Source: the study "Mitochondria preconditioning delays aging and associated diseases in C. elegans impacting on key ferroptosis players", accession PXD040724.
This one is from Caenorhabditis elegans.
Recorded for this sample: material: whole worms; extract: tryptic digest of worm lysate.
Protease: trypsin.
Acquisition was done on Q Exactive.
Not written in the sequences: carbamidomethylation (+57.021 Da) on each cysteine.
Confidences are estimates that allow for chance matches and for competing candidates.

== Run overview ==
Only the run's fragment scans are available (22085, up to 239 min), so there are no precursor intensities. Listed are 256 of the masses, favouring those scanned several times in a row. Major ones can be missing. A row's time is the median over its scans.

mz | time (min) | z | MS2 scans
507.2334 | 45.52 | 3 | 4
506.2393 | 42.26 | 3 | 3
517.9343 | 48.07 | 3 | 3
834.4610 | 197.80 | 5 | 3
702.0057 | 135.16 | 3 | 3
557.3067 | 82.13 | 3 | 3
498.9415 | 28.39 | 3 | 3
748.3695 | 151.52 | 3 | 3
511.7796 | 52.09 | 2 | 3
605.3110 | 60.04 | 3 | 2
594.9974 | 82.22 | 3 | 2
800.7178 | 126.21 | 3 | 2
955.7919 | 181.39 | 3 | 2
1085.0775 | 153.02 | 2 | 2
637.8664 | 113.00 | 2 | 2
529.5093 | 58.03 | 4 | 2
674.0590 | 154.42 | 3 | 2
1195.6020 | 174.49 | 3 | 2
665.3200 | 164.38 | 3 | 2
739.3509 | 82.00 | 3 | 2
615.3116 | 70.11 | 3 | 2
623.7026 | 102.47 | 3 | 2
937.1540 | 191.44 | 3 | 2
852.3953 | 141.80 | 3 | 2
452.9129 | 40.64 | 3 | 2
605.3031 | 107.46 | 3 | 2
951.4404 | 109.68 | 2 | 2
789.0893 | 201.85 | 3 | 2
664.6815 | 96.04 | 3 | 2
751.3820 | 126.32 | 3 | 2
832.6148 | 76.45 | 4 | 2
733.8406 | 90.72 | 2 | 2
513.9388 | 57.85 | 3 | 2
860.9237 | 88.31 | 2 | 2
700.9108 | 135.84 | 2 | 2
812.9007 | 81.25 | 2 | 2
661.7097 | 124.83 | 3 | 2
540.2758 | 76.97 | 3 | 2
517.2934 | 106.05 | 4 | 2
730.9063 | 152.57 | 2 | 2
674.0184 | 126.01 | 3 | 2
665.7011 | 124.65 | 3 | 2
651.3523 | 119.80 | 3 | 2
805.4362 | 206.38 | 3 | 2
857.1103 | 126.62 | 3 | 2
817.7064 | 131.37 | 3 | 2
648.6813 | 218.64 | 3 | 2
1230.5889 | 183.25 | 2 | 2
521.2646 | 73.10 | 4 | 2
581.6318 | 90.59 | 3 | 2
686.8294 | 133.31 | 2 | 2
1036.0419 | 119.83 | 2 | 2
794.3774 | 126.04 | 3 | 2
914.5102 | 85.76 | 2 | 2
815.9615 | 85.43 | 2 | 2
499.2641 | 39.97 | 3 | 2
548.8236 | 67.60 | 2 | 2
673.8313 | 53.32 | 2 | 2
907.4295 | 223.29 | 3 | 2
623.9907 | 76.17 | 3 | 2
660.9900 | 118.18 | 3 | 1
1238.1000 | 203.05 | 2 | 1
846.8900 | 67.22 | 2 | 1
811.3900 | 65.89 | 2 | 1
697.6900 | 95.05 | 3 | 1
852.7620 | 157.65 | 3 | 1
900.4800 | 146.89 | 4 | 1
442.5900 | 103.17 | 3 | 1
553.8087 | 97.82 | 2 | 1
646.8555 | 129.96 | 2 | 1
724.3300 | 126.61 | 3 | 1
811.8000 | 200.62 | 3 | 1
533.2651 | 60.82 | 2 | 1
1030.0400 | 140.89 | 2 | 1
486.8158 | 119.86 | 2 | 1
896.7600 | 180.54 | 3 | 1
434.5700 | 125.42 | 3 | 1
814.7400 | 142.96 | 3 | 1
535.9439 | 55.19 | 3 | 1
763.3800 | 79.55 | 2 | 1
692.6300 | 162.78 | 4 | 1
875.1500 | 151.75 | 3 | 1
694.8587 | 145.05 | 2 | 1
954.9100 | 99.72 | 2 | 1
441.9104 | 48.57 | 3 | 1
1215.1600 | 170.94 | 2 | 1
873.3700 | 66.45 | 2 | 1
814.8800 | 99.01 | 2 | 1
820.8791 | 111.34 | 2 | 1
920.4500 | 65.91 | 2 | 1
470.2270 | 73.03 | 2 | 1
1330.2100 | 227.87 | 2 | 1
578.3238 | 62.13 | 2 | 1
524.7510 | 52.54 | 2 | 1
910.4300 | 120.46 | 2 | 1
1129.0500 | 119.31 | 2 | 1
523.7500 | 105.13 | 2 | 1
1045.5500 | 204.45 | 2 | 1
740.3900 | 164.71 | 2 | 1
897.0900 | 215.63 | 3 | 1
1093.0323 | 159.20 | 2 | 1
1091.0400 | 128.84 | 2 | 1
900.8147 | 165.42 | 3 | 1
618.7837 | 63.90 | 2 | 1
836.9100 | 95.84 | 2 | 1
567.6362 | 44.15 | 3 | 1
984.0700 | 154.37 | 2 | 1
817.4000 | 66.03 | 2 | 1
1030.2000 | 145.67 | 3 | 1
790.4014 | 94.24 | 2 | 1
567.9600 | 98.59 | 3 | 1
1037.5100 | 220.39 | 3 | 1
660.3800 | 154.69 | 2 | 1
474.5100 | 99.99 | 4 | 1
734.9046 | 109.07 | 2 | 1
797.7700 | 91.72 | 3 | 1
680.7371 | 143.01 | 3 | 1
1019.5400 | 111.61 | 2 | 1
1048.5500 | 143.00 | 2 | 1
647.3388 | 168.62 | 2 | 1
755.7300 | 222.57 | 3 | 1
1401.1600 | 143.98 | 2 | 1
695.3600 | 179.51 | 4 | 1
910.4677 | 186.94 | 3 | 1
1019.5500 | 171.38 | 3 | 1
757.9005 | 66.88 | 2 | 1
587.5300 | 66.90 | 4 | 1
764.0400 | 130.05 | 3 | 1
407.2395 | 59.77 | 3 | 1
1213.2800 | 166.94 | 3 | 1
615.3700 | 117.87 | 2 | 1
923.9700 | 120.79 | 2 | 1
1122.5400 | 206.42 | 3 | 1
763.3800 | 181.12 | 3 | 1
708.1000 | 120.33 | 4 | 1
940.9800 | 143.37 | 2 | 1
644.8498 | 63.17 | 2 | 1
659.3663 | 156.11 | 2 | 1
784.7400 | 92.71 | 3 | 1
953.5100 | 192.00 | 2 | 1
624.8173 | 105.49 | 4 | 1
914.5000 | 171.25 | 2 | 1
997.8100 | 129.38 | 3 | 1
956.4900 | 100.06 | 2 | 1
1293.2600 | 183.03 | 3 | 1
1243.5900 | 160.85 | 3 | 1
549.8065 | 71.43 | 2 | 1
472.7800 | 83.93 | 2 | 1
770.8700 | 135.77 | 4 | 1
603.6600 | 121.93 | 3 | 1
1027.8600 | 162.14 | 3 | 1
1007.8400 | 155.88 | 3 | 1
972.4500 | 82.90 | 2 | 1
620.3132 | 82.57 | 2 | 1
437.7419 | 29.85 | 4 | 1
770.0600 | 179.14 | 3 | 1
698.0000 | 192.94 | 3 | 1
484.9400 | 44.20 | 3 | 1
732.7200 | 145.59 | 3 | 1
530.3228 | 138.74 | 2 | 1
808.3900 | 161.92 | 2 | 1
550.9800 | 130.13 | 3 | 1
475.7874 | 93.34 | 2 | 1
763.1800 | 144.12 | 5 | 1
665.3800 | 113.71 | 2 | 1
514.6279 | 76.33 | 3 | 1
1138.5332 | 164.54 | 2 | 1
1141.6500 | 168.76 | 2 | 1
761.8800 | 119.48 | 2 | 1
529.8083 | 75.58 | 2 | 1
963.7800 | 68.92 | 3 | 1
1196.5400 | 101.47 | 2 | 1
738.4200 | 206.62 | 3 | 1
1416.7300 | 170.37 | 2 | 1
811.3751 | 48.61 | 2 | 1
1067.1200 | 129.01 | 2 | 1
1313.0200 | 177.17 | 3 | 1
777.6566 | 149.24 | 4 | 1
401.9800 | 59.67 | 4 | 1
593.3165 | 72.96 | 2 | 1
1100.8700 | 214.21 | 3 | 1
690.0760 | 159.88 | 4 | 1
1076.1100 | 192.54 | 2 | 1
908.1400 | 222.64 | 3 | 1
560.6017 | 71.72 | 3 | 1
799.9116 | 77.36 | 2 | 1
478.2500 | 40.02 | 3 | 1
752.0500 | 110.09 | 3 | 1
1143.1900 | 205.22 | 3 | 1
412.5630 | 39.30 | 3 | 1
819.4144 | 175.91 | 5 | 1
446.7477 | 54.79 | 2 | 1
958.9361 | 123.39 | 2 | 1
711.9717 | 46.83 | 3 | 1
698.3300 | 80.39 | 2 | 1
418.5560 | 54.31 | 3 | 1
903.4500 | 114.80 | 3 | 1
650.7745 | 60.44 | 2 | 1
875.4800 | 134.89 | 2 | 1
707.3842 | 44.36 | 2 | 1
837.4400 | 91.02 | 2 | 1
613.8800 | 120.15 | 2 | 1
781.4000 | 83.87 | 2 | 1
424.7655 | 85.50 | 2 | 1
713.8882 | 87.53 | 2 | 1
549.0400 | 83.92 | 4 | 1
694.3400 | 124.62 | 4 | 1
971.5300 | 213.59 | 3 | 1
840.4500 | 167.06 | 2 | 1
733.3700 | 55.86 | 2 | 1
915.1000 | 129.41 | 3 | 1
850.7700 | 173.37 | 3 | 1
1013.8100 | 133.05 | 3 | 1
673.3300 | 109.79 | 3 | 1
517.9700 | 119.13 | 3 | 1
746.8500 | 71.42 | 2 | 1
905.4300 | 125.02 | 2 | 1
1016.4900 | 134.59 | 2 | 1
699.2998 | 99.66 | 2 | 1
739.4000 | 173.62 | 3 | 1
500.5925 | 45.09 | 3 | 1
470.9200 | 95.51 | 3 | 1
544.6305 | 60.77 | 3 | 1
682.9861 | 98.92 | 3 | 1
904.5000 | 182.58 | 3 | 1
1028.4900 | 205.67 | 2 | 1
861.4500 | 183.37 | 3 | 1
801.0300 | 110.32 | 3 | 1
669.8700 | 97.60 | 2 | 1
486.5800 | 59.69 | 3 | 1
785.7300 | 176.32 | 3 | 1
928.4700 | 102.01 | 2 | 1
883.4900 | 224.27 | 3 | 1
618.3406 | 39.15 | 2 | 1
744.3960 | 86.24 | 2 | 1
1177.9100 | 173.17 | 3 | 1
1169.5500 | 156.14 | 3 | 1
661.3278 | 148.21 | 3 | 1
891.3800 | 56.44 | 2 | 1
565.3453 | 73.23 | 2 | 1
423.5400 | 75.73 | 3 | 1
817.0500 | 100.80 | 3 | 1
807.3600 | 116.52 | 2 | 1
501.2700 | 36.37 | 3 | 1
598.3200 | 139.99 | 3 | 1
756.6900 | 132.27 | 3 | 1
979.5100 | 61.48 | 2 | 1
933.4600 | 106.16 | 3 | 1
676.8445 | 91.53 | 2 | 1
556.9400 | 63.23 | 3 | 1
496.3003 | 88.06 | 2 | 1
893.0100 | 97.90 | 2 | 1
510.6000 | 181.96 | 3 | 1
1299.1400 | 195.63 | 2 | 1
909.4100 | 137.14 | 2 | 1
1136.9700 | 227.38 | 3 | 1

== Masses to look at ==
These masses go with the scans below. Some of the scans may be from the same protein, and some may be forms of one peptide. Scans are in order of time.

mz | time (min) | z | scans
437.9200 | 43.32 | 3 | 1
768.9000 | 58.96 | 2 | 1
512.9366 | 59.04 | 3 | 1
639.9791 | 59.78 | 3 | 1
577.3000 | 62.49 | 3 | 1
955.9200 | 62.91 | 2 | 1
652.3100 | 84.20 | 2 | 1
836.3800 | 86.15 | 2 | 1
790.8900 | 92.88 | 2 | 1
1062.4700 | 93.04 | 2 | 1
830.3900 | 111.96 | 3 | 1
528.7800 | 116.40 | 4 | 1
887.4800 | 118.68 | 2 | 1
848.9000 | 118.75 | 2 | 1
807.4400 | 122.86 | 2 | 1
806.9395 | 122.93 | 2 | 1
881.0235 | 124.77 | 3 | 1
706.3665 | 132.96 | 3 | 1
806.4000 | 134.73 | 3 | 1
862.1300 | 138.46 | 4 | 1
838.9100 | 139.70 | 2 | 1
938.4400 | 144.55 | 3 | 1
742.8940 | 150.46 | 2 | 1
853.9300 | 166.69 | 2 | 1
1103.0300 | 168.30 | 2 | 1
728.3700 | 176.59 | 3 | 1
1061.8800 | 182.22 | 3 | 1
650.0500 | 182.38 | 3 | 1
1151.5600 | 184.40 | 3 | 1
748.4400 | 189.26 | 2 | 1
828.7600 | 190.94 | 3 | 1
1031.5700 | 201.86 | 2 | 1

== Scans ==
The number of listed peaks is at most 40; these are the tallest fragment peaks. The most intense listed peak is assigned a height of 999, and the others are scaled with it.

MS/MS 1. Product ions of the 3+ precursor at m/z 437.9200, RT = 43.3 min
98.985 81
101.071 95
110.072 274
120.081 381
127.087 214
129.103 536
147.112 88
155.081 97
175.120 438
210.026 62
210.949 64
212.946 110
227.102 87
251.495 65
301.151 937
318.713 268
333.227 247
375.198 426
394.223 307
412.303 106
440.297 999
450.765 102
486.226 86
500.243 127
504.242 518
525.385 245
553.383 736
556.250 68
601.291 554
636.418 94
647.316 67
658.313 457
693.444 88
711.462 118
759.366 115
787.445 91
Top hit: RIVALTGPEAER
Estimated probability: 99%
Competing matches: nothing close
Source protein: Alanine--tRNA ligase, cytoplasmic (aars-2, O01541)
Fragment ions:
127.087 b2-NH3^2
155.081 int. GP
175.120 y1
227.102 int. PE
301.151 y5^2
318.713 b6-H2O^2
375.198 y3
412.303 a4
440.297 b4
486.226 y4-H2O
504.242 y4
525.385 a5
553.383 b5
601.291 y5
636.418 b6-H2O
658.313 y6
693.444 b7-H2O
711.462 b7
759.366 y7

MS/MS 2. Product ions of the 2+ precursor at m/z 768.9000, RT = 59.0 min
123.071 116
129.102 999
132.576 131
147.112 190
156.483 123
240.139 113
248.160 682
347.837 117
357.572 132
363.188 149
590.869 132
Top hit: KAEEYAQQLIDTK
Estimated probability: 90%
Competing matches: nothing close
Source protein: Alanine--tRNA ligase, cytoplasmic (aars-2, O01541)
Fragment ions:
129.102 y1-H2O
147.112 y1
248.160 y2
363.188 y3

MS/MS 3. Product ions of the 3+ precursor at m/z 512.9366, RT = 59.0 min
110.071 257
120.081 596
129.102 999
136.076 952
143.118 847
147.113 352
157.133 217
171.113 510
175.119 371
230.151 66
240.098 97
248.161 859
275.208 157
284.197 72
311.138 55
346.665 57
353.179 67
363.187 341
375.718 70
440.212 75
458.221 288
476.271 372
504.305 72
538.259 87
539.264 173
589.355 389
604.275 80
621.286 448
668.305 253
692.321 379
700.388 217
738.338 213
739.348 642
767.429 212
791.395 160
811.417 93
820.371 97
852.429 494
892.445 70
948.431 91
The same neutral mass as scan 2, at another charge and at about the same time. Recurring here: that scan's y1, y2 and y3.
Top hit: KAEEYAQQLIDTK
Estimated probability: 99%
Competing matches: nothing close
Source protein: Alanine--tRNA ligase, cytoplasmic (aars-2, O01541)
Fragment ions:
129.102 y1-H2O
136.076 imm. Y
147.113 y1
230.151 y2-H2O
248.161 y2
346.665 b6^2
363.187 y3
440.212 b4-H2O
458.221 b4
476.271 y4
589.355 y5
621.286 b5
692.321 b6
700.388 y6-NH3
820.371 b7
948.431 b8

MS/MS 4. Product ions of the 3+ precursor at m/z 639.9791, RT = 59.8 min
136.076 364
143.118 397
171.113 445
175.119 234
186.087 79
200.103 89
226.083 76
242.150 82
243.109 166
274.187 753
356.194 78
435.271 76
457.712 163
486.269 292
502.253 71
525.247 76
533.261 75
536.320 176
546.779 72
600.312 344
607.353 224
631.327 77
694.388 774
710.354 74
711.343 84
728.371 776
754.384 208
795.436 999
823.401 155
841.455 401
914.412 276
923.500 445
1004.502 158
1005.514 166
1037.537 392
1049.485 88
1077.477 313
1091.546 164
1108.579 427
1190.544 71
Top hit: LRDPTGNCYIQNPDVR
Estimated probability: 99%
Competing matches: nothing close
Source protein: Zinc finger protein ZPR1 homolog (W03F9.1, O16999)
Fragment ions:
136.076 imm. Y
175.119 y1
242.150 int. IQ
243.109 int. QN
274.187 y2
356.194 int. IQN
457.712 b8^2
486.269 y4
600.312 y5
710.354 y6-H2O
711.343 y6-NH3
728.371 y6
754.384 b7
841.455 y7
914.412 b8
1004.502 y8
1005.514 y8 isotope
1049.485 a9
1077.477 b9
1190.544 b10

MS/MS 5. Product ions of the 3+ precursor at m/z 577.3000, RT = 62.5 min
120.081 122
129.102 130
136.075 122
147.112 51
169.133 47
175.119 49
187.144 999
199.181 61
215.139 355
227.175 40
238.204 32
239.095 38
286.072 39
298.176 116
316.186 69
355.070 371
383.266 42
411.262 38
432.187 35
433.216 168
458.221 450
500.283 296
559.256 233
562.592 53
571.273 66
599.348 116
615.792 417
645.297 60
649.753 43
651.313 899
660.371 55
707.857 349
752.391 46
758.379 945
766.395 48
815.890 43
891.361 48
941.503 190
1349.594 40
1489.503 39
Top hit: TLTIALSDGGRPDNSGR
Estimated probability: 99%
Competing matches: nothing close
Source protein: Alanine--tRNA ligase, cytoplasmic (aars-2, O01541)
Fragment ions:
175.119 y1
187.144 a2
215.139 b2
298.176 b3-H2O
316.186 b3
411.262 b4-H2O
433.216 y4
458.221 y9^2
559.256 y11^2
615.792 y12^2
645.297 y6
651.313 y13^2
707.857 y14^2
758.379 y15^2

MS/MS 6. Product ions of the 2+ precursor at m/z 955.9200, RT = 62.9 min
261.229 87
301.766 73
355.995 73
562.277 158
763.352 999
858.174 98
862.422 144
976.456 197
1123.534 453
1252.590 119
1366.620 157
Top hit: VNDESNEFNVSNCQVR
Estimated probability: 90%
Competing matches: nothing close
Source protein: Alanine--tRNA ligase, cytoplasmic (aars-2, O01541)
Fragment ions:
562.277 y4
763.352 y6
862.422 y7
976.456 y8
1123.534 y9
1366.620 y11

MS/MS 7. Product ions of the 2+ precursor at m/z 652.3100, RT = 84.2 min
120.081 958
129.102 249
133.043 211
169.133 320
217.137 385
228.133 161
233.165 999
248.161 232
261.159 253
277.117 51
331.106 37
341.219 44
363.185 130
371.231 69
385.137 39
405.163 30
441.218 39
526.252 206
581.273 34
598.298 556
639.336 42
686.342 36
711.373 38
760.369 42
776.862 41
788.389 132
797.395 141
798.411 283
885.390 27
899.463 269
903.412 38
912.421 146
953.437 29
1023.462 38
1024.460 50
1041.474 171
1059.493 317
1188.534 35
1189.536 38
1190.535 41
Top hit: IMCTSIPYYR
Estimated probability: 99%
Competing matches: nothing close
Source protein: Zinc finger protein ZPR1 homolog (W03F9.1, O16999)
Fragment ions:
133.043 imm. C(cam)
217.137 a2
405.163 b3
581.273 y4-NH3
598.298 y4
798.411 y6
899.463 y7
1041.474 y8-H2O
1059.493 y8
1190.535 y9

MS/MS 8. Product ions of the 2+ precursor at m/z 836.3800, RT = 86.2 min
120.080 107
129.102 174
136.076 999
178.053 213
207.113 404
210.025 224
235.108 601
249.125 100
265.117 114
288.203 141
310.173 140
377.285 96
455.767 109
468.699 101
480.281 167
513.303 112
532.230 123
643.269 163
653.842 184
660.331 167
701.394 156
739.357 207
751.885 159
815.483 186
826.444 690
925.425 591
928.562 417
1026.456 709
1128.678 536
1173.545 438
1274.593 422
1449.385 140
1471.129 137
Top hit: YAYTFTGEGSDAVYK
Estimated probability: 99%
Competing matches: nothing close
Source protein: Alanine--tRNA ligase, cytoplasmic (aars-2, O01541)
Fragment ions:
120.080 imm. F
129.102 y1-H2O
136.076 imm. Y
207.113 a2
235.108 b2
249.125 int. TF
265.117 int. YT
310.173 y2
480.281 y4
739.357 y7
925.425 y9
1026.456 y10
1173.545 y11
1274.593 y12

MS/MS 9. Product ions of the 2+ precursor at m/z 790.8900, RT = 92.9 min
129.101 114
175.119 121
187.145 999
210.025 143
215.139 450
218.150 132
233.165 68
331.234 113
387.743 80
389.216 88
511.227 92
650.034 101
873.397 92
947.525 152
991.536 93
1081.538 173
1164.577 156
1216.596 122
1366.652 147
Top hit: TLSDGCTEICIIAK
Estimated probability: 90%
Competing matches: nothing close
Source protein: Nucleoporin Nup54 alpha-helical domain-containing protein (npp-1, Q9U3B9)
Fragment ions:
129.101 y1-H2O
187.145 a2
215.139 b2
218.150 y2
331.234 y3
947.525 y8
1164.577 y10

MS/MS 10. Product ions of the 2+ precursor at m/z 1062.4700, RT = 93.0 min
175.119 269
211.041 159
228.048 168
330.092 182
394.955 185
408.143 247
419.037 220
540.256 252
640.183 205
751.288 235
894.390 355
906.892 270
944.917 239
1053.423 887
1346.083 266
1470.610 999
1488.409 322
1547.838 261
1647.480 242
Top hit: AYTGFIGDEDKDGVDMAYR via the M+1 peak
Estimated probability: 90%
Competing matches: nothing close
Source protein: Alanine--tRNA ligase, cytoplasmic (aars-2, O01541)
Fragment ions:
175.119 y1
540.256 b5
894.390 y16^2
944.917 y17^2
1470.610 y13

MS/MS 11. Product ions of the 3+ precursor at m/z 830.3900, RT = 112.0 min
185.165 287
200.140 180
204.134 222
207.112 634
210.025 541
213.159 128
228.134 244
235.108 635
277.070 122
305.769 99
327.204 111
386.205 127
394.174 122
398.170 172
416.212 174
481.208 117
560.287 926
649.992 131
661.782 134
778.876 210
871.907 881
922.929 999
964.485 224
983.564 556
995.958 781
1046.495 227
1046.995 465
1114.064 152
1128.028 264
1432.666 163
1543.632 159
Top hit: YAYTFTGEGSDAVYKFEPCVGK
Estimated probability: 90%
Competing matches: nothing close
Source protein: Alanine--tRNA ligase, cytoplasmic (aars-2, O01541)
Fragment ions:
204.134 y2
207.112 a2
235.108 b2
398.170 b3
481.208 b4-H2O
560.287 y5
778.876 y14^2
871.907 y16^2
964.485 y8
995.958 y18^2
1046.495 y19^2
1046.995 y19^2 isotope
1128.028 y20^2

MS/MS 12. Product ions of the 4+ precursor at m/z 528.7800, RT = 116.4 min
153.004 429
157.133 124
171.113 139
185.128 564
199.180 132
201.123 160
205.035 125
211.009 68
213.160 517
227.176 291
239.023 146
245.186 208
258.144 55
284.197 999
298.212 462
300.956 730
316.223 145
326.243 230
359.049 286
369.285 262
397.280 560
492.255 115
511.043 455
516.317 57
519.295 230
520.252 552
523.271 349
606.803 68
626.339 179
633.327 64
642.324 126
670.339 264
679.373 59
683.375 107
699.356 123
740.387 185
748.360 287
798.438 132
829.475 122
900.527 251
Top hit: FRDTLDLDVHALAELQQK
Estimated probability: 90%
Competing matches: nothing close
Source protein: Alanine--tRNA ligase, cytoplasmic (aars-2, O01541)
Fragment ions:
258.144 y2-NH3
492.255 a4
516.317 y4
519.295 y9^2
520.252 b4
606.803 b10^2
626.339 y11^2
633.327 b5
642.324 b11^2
699.356 y6-NH3
740.387 y13^2
748.360 b6
829.475 y7
900.527 y8

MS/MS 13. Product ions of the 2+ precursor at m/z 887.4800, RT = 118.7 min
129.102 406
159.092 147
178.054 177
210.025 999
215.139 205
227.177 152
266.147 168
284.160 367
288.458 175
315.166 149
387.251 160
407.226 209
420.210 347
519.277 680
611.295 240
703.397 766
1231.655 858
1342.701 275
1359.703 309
Top hit: LSTIQNSDVIAIVSEGK
Estimated probability: 90%
Competing matches: nothing close
Source protein: ABC-type xenobiotic transporter (pgp-2, A0A0K3AQN5)
Fragment ions:
129.102 y1-H2O
215.139 int. TI
284.160 b3-H2O
315.166 y3-H2O
420.210 y4
519.277 y5
703.397 y7
1231.655 y12
1342.701 y13-NH3
1359.703 y13

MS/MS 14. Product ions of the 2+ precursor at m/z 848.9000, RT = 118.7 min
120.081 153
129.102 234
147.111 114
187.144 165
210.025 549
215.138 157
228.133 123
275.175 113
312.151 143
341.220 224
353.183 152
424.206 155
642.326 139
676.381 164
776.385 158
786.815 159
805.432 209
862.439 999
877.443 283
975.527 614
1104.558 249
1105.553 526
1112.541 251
Top hit: ITSCMELGETWTLR
Estimated probability: 90%
Competing matches: nothing close
Source protein: Zinc finger protein ZPR1 homolog (W03F9.1, O16999)
Fragment ions:
187.144 a2
215.138 b2
676.381 y5
805.432 y6
862.439 y7
975.527 y8
1104.558 y9

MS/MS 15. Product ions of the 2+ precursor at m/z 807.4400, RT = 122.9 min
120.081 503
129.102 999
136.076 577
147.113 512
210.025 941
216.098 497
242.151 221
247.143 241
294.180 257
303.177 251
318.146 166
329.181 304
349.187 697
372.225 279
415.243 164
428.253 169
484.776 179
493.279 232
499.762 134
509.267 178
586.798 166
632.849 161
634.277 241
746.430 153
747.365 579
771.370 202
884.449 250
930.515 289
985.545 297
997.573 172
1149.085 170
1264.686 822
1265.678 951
Top hit: KGYPGLIIFDTNFK via the M+1 peak
Estimated probability: 90%
Competing matches: nothing close
Source protein: Protein Skeletor (CELE_F20D1.3, Q93535)
Fragment ions:
120.081 imm. F
129.102 y1-H2O
136.076 imm. Y
147.113 y1
294.180 y2
318.146 int. GYP
349.187 b3
509.267 y4
632.849 y11^2
771.370 y6
884.449 y7
1264.686 y11

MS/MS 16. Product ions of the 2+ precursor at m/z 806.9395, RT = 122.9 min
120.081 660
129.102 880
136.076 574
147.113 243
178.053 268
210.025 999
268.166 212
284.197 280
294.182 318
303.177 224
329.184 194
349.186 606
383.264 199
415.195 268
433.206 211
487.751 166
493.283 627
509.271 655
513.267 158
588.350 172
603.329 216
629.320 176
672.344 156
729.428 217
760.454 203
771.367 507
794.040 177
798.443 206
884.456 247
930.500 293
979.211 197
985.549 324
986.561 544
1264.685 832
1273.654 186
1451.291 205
Top hit: KGYPGLIIFDTNFK
Estimated probability: 99%
Competing matches: nothing close
Source protein: Protein Skeletor (CELE_F20D1.3, Q93535)
Fragment ions:
120.081 imm. F
129.102 y1-H2O
136.076 imm. Y
147.113 y1
268.166 int. PGL
284.197 int. GLI
294.182 y2
349.186 b3
509.271 y4
603.329 b11^2
729.428 b7
771.367 y6
884.456 y7
1264.685 y11

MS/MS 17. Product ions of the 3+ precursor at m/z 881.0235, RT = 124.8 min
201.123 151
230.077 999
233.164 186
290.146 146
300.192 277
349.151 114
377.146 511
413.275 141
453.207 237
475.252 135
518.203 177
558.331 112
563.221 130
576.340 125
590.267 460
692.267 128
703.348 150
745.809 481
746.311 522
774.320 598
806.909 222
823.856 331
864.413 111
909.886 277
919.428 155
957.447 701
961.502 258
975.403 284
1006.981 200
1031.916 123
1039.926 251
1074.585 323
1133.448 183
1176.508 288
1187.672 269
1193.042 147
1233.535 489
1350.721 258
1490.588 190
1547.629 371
Top hit: DNFWEMGDVGPCGPCSEIHYDR
Estimated probability: 99%
Competing matches: nothing close
Source protein: Alanine--tRNA ligase, cytoplasmic (aars-2, O01541)
Fragment ions:
230.077 b2
290.146 y2
349.151 a3
377.146 b3
453.207 y3
563.221 b4
590.267 y4
692.267 b5
703.348 y5
745.809 y12^2
746.311 y12^2 isotope
774.320 y13^2
823.856 y14^2
909.886 y16^2
919.428 y7
975.403 y17^2
1039.926 y18^2
1133.448 b10-H2O
1176.508 y9
1233.535 y10
1547.629 y13

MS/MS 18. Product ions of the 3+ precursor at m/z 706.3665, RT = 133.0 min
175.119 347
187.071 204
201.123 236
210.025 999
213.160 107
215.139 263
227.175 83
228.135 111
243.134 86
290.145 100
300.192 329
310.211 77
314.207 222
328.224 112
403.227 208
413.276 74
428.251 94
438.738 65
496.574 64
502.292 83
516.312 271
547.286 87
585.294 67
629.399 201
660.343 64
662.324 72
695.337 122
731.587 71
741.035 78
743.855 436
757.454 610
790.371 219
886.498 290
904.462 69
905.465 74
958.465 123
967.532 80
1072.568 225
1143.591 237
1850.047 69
Top hit: DGKFVDQLAAGEEGAILLDR
Estimated probability: 99%
Competing matches: nothing close
Source protein: Alanine--tRNA ligase, cytoplasmic (aars-2, O01541)
Fragment ions:
175.119 y1
187.071 int. GE
227.175 int. IL
290.145 y2
403.227 y3
516.312 y4
547.286 b5
629.399 y5
757.454 y7
790.371 b7
886.498 y8
905.465 b18-H2O^2
1072.568 y10
1143.591 y11

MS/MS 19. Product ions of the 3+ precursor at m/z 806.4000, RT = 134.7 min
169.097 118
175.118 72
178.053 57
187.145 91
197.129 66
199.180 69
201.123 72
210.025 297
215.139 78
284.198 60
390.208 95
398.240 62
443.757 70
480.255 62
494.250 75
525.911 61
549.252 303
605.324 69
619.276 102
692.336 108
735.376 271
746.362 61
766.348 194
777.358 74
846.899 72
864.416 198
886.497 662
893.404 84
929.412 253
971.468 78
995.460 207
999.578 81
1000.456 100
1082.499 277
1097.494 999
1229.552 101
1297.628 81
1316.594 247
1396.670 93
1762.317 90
Top hit: APYKDGNQLLSFSMEGNLFER via the M+1 peak
Estimated probability: 90%
Competing matches: nothing close
Source protein: Nucleoporin Nup54 alpha-helical domain-containing protein (npp-1, Q9U3B9)
Fragment ions:
169.097 b2
175.118 y1
494.250 b9^2
735.376 y6
864.416 y7
995.460 y8
1082.499 y9
1229.552 y10
1316.594 y11

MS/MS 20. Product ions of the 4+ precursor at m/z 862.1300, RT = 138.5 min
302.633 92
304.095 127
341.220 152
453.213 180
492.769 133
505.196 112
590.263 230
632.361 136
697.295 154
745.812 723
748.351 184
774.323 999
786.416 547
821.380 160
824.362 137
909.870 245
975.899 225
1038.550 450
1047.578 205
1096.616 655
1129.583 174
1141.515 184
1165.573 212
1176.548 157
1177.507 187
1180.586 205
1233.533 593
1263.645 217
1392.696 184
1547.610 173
Top hit: ILNFGMKDNFWEMGDVGPCGPCSEIHYDR via the M+1 peak
Estimated probability: 90%
Competing matches: nothing close
Source protein: Alanine--tRNA ligase, cytoplasmic (aars-2, O01541)
Fragment ions:
304.095 int. MGD
341.220 b3
453.213 y3
590.263 y4
697.295 y11^2
745.812 y12^2
748.351 b12^2
774.323 y13^2
909.870 y16^2
1180.586 b10
1233.533 y10
1547.610 y13

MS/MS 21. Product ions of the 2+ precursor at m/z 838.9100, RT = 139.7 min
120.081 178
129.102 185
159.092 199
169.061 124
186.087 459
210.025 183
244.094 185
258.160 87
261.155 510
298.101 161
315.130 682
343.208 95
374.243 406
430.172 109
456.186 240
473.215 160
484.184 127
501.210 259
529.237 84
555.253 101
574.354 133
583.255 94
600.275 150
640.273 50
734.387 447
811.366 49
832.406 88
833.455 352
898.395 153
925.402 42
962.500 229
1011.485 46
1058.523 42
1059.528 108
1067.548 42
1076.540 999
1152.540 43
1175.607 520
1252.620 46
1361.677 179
Top hit: ANEWVNEVCTVLGGK via the M+1 peak
Estimated probability: 99%
Competing matches: nothing close
Source protein: Alanine--tRNA ligase, cytoplasmic (aars-2, O01541)
Fragment ions:
129.102 y1-H2O
159.092 imm. W
169.061 b2-NH3
186.087 b2
244.094 int. NE
261.155 y3
298.101 b3-NH3
315.130 b3
374.243 y4
430.172 int. NEW
473.215 a4
484.184 b4-NH3
501.210 b4
529.237 int. NEWV
574.354 y6
583.255 b5-NH3
600.275 b5
734.387 y7
833.455 y8
925.402 b8-NH3
962.500 y9
1058.523 y10-H2O
1059.528 y10-H2O isotope
1076.540 y10
1175.607 y11
1361.677 y12

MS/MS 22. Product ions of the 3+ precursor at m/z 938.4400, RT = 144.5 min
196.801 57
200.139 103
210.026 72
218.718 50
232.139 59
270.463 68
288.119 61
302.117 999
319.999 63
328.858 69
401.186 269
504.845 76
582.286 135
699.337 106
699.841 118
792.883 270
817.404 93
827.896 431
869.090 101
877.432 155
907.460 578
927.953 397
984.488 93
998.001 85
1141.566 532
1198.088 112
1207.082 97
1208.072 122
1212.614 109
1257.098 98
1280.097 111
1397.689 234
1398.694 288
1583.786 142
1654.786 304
Top hit: [Acetyl]-MQVNSEDITVAWGQAPHPLDSQYGK
Estimated probability: 99%
Competing matches: nothing close
Source protein: Protein Skeletor (CELE_F20D1.3, Q93535)
Fragment ions:
302.117 b2
401.186 b3
582.286 y5
699.337 y13^2
699.841 y13^2 isotope
827.896 y15^2
877.432 y16^2
907.460 y8
927.953 y17^2
984.488 y18^2
1141.566 y10
1198.088 y22-H2O^2
1207.082 y22^2
1212.614 y11
1397.689 y13
1398.694 y13 isotope
1583.786 y14
1654.786 y15

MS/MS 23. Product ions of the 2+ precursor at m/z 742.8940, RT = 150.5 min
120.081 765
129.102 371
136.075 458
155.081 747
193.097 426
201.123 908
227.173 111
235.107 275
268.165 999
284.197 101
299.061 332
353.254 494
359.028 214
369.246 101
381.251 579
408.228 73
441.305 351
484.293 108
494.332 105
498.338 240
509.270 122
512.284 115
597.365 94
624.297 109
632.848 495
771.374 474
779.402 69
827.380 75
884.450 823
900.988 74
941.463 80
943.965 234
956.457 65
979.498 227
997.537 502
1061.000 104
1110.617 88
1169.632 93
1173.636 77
Compared with scan 16, the neutral mass is about 128.09 Da lighter. Shared peaks include scan 16's y4, y6 and y7.
Top hit: GYPGLIIFDTNFK
Estimated probability: 99%
Competing matches: nothing close
Source protein: Protein Skeletor (CELE_F20D1.3, Q93535)
Fragment ions:
120.081 imm. F
129.102 y1-H2O
136.075 imm. Y
193.097 a2
268.165 int. PGL
284.197 int. GLI
381.251 int. PGLI
408.228 y3
494.332 int. PGLII
509.270 y4
624.297 y5
632.848 y11^2
771.374 y6
884.450 y7
997.537 y8
1110.617 y9

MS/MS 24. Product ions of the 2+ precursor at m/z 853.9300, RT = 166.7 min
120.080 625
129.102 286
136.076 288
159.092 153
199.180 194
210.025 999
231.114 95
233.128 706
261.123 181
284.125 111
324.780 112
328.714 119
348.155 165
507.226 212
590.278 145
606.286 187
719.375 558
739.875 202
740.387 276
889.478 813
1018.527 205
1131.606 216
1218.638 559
Top hit: IDPYSLEGILVDNMK
Estimated probability: 90%
Competing matches: nothing close
Source protein: ABC-type xenobiotic transporter (pgp-2, A0A0K3AQN5)
Fragment ions:
129.102 y1-H2O
136.076 imm. Y
261.123 y2-NH3
348.155 int. PYS
507.226 y4
590.278 int. PYSLE
606.286 y5
719.375 y6
739.875 y13^2
889.478 y8
1018.527 y9
1131.606 y10
1218.638 y11

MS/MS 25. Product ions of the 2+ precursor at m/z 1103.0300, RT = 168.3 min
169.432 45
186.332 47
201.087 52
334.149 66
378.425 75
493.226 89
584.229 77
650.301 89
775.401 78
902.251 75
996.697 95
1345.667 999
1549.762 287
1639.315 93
Top hit: LYDTYGFPADLTQLMAEEK
Estimated probability: 60%
Competing matches: nothing close
Source protein: Alanine--tRNA ligase, cytoplasmic (aars-2, O01541), if the peptide is right
Fragment ions:
201.087 int. AE
493.226 b4
1345.667 y12
1549.762 y14

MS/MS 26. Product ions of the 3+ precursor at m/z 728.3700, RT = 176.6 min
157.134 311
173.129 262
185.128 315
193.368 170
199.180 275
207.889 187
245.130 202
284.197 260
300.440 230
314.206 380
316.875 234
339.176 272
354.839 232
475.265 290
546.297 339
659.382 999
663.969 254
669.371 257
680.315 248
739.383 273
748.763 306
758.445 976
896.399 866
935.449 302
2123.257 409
Top hit: VGEFSLDSFPDMVVIAQATR via the M+1 peak
Estimated probability: 60%
Competing matches: nothing close
Source protein: Protein linkin (lnkn-1, P30639), if the peptide is right
Fragment ions:
284.197 int. VIA
475.265 y4
546.297 y5
659.382 y6
758.445 y7

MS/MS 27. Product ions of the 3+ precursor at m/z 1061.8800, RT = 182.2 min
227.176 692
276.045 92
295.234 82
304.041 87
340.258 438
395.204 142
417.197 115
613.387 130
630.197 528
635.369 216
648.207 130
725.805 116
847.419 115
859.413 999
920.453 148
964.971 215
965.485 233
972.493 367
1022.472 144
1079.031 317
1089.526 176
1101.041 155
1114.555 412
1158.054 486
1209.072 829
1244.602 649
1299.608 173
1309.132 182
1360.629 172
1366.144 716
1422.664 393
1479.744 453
Top hit: ILLLDEATSALDTEAEREVQGALDQAQAGR
Estimated probability: 90%
Competing matches: nothing close
Source protein: ABC-type xenobiotic transporter (pgp-2, A0A0K3AQN5)
Fragment ions:
227.176 b2
340.258 b3
964.971 y18^2
1022.472 y19^2
1079.031 y20^2
1114.555 y11
1158.054 y22^2
1299.608 y25-H2O^2
1366.144 y26^2
1422.664 y27^2

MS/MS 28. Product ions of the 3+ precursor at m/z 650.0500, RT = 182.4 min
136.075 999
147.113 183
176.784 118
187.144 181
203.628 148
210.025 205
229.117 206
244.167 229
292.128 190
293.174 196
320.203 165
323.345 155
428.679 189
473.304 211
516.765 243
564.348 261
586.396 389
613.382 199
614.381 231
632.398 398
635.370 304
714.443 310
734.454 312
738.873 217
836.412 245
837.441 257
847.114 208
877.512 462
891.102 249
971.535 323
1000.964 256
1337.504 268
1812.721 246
Top hit: no reliable match

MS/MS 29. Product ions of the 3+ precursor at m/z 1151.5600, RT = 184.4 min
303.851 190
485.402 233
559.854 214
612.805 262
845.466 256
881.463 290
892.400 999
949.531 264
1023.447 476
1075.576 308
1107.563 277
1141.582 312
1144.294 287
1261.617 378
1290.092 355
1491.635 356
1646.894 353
Top hit: FTTIEGLLTATKEQLDAQSSFFMGDSAQTGEK via the M+1 peak
Estimated probability: 60%
Competing matches: nothing close
Source protein: Zinc finger protein ZPR1 homolog (W03F9.1, O16999), if the peptide is right
Fragment ions:
881.463 b16^2
892.400 y9
1023.447 y10
1141.582 b21^2
1491.635 y14
1646.894 b15

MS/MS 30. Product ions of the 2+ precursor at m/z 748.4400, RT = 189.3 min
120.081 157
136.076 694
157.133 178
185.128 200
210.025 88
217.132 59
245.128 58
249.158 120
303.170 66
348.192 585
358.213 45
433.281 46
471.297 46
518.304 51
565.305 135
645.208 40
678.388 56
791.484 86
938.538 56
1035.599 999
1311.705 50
Top hit: ALYLPFLLYGLGR
Estimated probability: 99%
Competing matches: nothing close
Source protein: Protein linkin (lnkn-1, P30639)
Fragment ions:
120.081 imm. F
136.076 imm. Y
157.133 a2
185.128 b2
217.132 int. PF-CO
245.128 int. PF
348.192 b3
358.213 int. LPF
471.297 int. LPFL
518.304 y9^2
565.305 y5
678.388 y6
791.484 y7
938.538 y8
1035.599 y9

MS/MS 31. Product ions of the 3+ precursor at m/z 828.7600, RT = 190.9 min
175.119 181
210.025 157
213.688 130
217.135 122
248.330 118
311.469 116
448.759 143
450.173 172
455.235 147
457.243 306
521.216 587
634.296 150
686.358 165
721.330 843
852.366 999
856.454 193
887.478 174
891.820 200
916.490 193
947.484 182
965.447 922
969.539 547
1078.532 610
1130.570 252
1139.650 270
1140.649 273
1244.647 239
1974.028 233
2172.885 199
Top hit: MKPTDIPFFQTVIIMSLACDR via the M+1 peak
Estimated probability: 90%
Competing matches: nothing close
Source protein: Zinc finger protein ZPR1 homolog (W03F9.1, O16999)
Fragment ions:
175.119 y1
450.173 y3
521.216 y4
634.296 y5
686.358 b6
721.330 y6
852.366 y7
916.490 b16-H2O^2
947.484 y16-NH3^2
965.447 y8
1078.532 y9

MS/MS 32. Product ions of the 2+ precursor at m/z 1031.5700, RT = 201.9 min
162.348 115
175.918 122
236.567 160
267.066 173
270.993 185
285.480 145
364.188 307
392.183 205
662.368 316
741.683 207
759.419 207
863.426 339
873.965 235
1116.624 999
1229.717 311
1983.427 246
Top hit: SIYLDQLIGGQVLSLLDSK
Estimated probability: 60%
Competing matches: nothing close
Source protein: Gamma-tubulin interacting protein 2 (gip-2, G5EF84), if the peptide is right
Fragment ions:
364.188 b3
392.183 int. YLD
662.368 y6
1116.624 y11
1229.717 y12

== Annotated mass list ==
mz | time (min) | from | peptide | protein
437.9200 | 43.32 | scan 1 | RIVALTGPEAER | aars-2
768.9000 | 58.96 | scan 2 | KAEEYAQQLIDTK | aars-2
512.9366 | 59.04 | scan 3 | KAEEYAQQLIDTK | aars-2
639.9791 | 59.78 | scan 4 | LRDPTGNCYIQNPDVR | W03F9.1
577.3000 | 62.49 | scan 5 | TLTIALSDGGRPDNSGR | aars-2
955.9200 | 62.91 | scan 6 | VNDESNEFNVSNCQVR | aars-2
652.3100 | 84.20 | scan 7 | IMCTSIPYYR | W03F9.1
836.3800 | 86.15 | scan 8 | YAYTFTGEGSDAVYK | aars-2
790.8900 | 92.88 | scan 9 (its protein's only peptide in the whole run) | TLSDGCTEICIIAK | npp-1 (rests on one peptide)
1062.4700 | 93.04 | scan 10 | AYTGFIGDEDKDGVDMAYR via the M+1 peak | aars-2
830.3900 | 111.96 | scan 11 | YAYTFTGEGSDAVYKFEPCVGK | aars-2
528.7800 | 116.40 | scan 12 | FRDTLDLDVHALAELQQK | aars-2
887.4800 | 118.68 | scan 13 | LSTIQNSDVIAIVSEGK | pgp-2
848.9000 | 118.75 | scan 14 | ITSCMELGETWTLR | W03F9.1
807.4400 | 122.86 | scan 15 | KGYPGLIIFDTNFK via the M+1 peak | Protein Skeletor (Q93535)
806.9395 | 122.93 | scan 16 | KGYPGLIIFDTNFK | Protein Skeletor (Q93535)
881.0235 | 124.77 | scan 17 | DNFWEMGDVGPCGPCSEIHYDR | aars-2
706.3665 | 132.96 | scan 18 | DGKFVDQLAAGEEGAILLDR | aars-2
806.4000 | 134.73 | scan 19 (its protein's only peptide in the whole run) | APYKDGNQLLSFSMEGNLFER via the M+1 peak | npp-1 (rests on one peptide)
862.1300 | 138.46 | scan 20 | ILNFGMKDNFWEMGDVGPCGPCSEIHYDR via the M+1 peak | aars-2
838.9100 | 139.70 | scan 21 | ANEWVNEVCTVLGGK via the M+1 peak | aars-2
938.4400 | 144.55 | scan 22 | [Acetyl]-MQVNSEDITVAWGQAPHPLDSQYGK | Protein Skeletor (Q93535)
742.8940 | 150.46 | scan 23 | GYPGLIIFDTNFK | Protein Skeletor (Q93535)
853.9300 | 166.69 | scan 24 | IDPYSLEGILVDNMK | pgp-2
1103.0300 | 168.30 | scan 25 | LYDTYGFPADLTQLMAEEK (uncertain) | aars-2, if the peptide is right
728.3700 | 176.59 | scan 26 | VGEFSLDSFPDMVVIAQATR via the M+1 peak (uncertain) | lnkn-1, if the peptide is right
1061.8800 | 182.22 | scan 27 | ILLLDEATSALDTEAEREVQGALDQAQAGR | pgp-2
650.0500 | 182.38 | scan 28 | unknown | -
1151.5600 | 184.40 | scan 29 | FTTIEGLLTATKEQLDAQSSFFMGDSAQTGEK via the M+1 peak (uncertain) | W03F9.1, if the peptide is right
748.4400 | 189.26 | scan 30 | ALYLPFLLYGLGR | lnkn-1
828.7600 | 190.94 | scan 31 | MKPTDIPFFQTVIIMSLACDR via the M+1 peak | W03F9.1
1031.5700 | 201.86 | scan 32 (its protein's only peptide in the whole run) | SIYLDQLIGGQVLSLLDSK (uncertain) | gip-2, if the peptide is right (rests on one peptide)

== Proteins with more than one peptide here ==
- Scans 1, 2, 3, 5, 6, 8, 10, 11, 12, 17, 18, 20 and 21: 12 peptides of Alanine--tRNA ligase, cytoplasmic (aars-2, O01541). These scans cover residues 166-194, 278-296, 304-320, 460-477, 488-509, 516-535, 555-570, 652-664, 752-763 and 920-934 of its 968 residues. Scan 25 may belong here too.
- Scans 4, 7, 14 and 31: 4 peptides of Zinc finger protein ZPR1 homolog (W03F9.1, O16999). These scans cover residues 39-48, 159-188 and 258-278 of its 455 residues. Scan 29 may belong here too.
- Scans 9 and 19: 2 peptides of Nucleoporin Nup54 alpha-helical domain-containing protein (npp-1, Q9U3B9). These scans cover residues 291-311 and 376-389 of its 639 residues.
- Scans 13, 24 and 27: 3 peptides of ABC-type xenobiotic transporter (pgp-2, A0A0K3AQN5). These scans cover residues 382-396, 558-587 and 1250-1266 of its 1296 residues.
- Scans 15, 16, 22 and 23: 3 peptides of Protein Skeletor (CELE_F20D1.3, Q93535). These scans cover residues 1-25 and 62-75 of its 463 residues.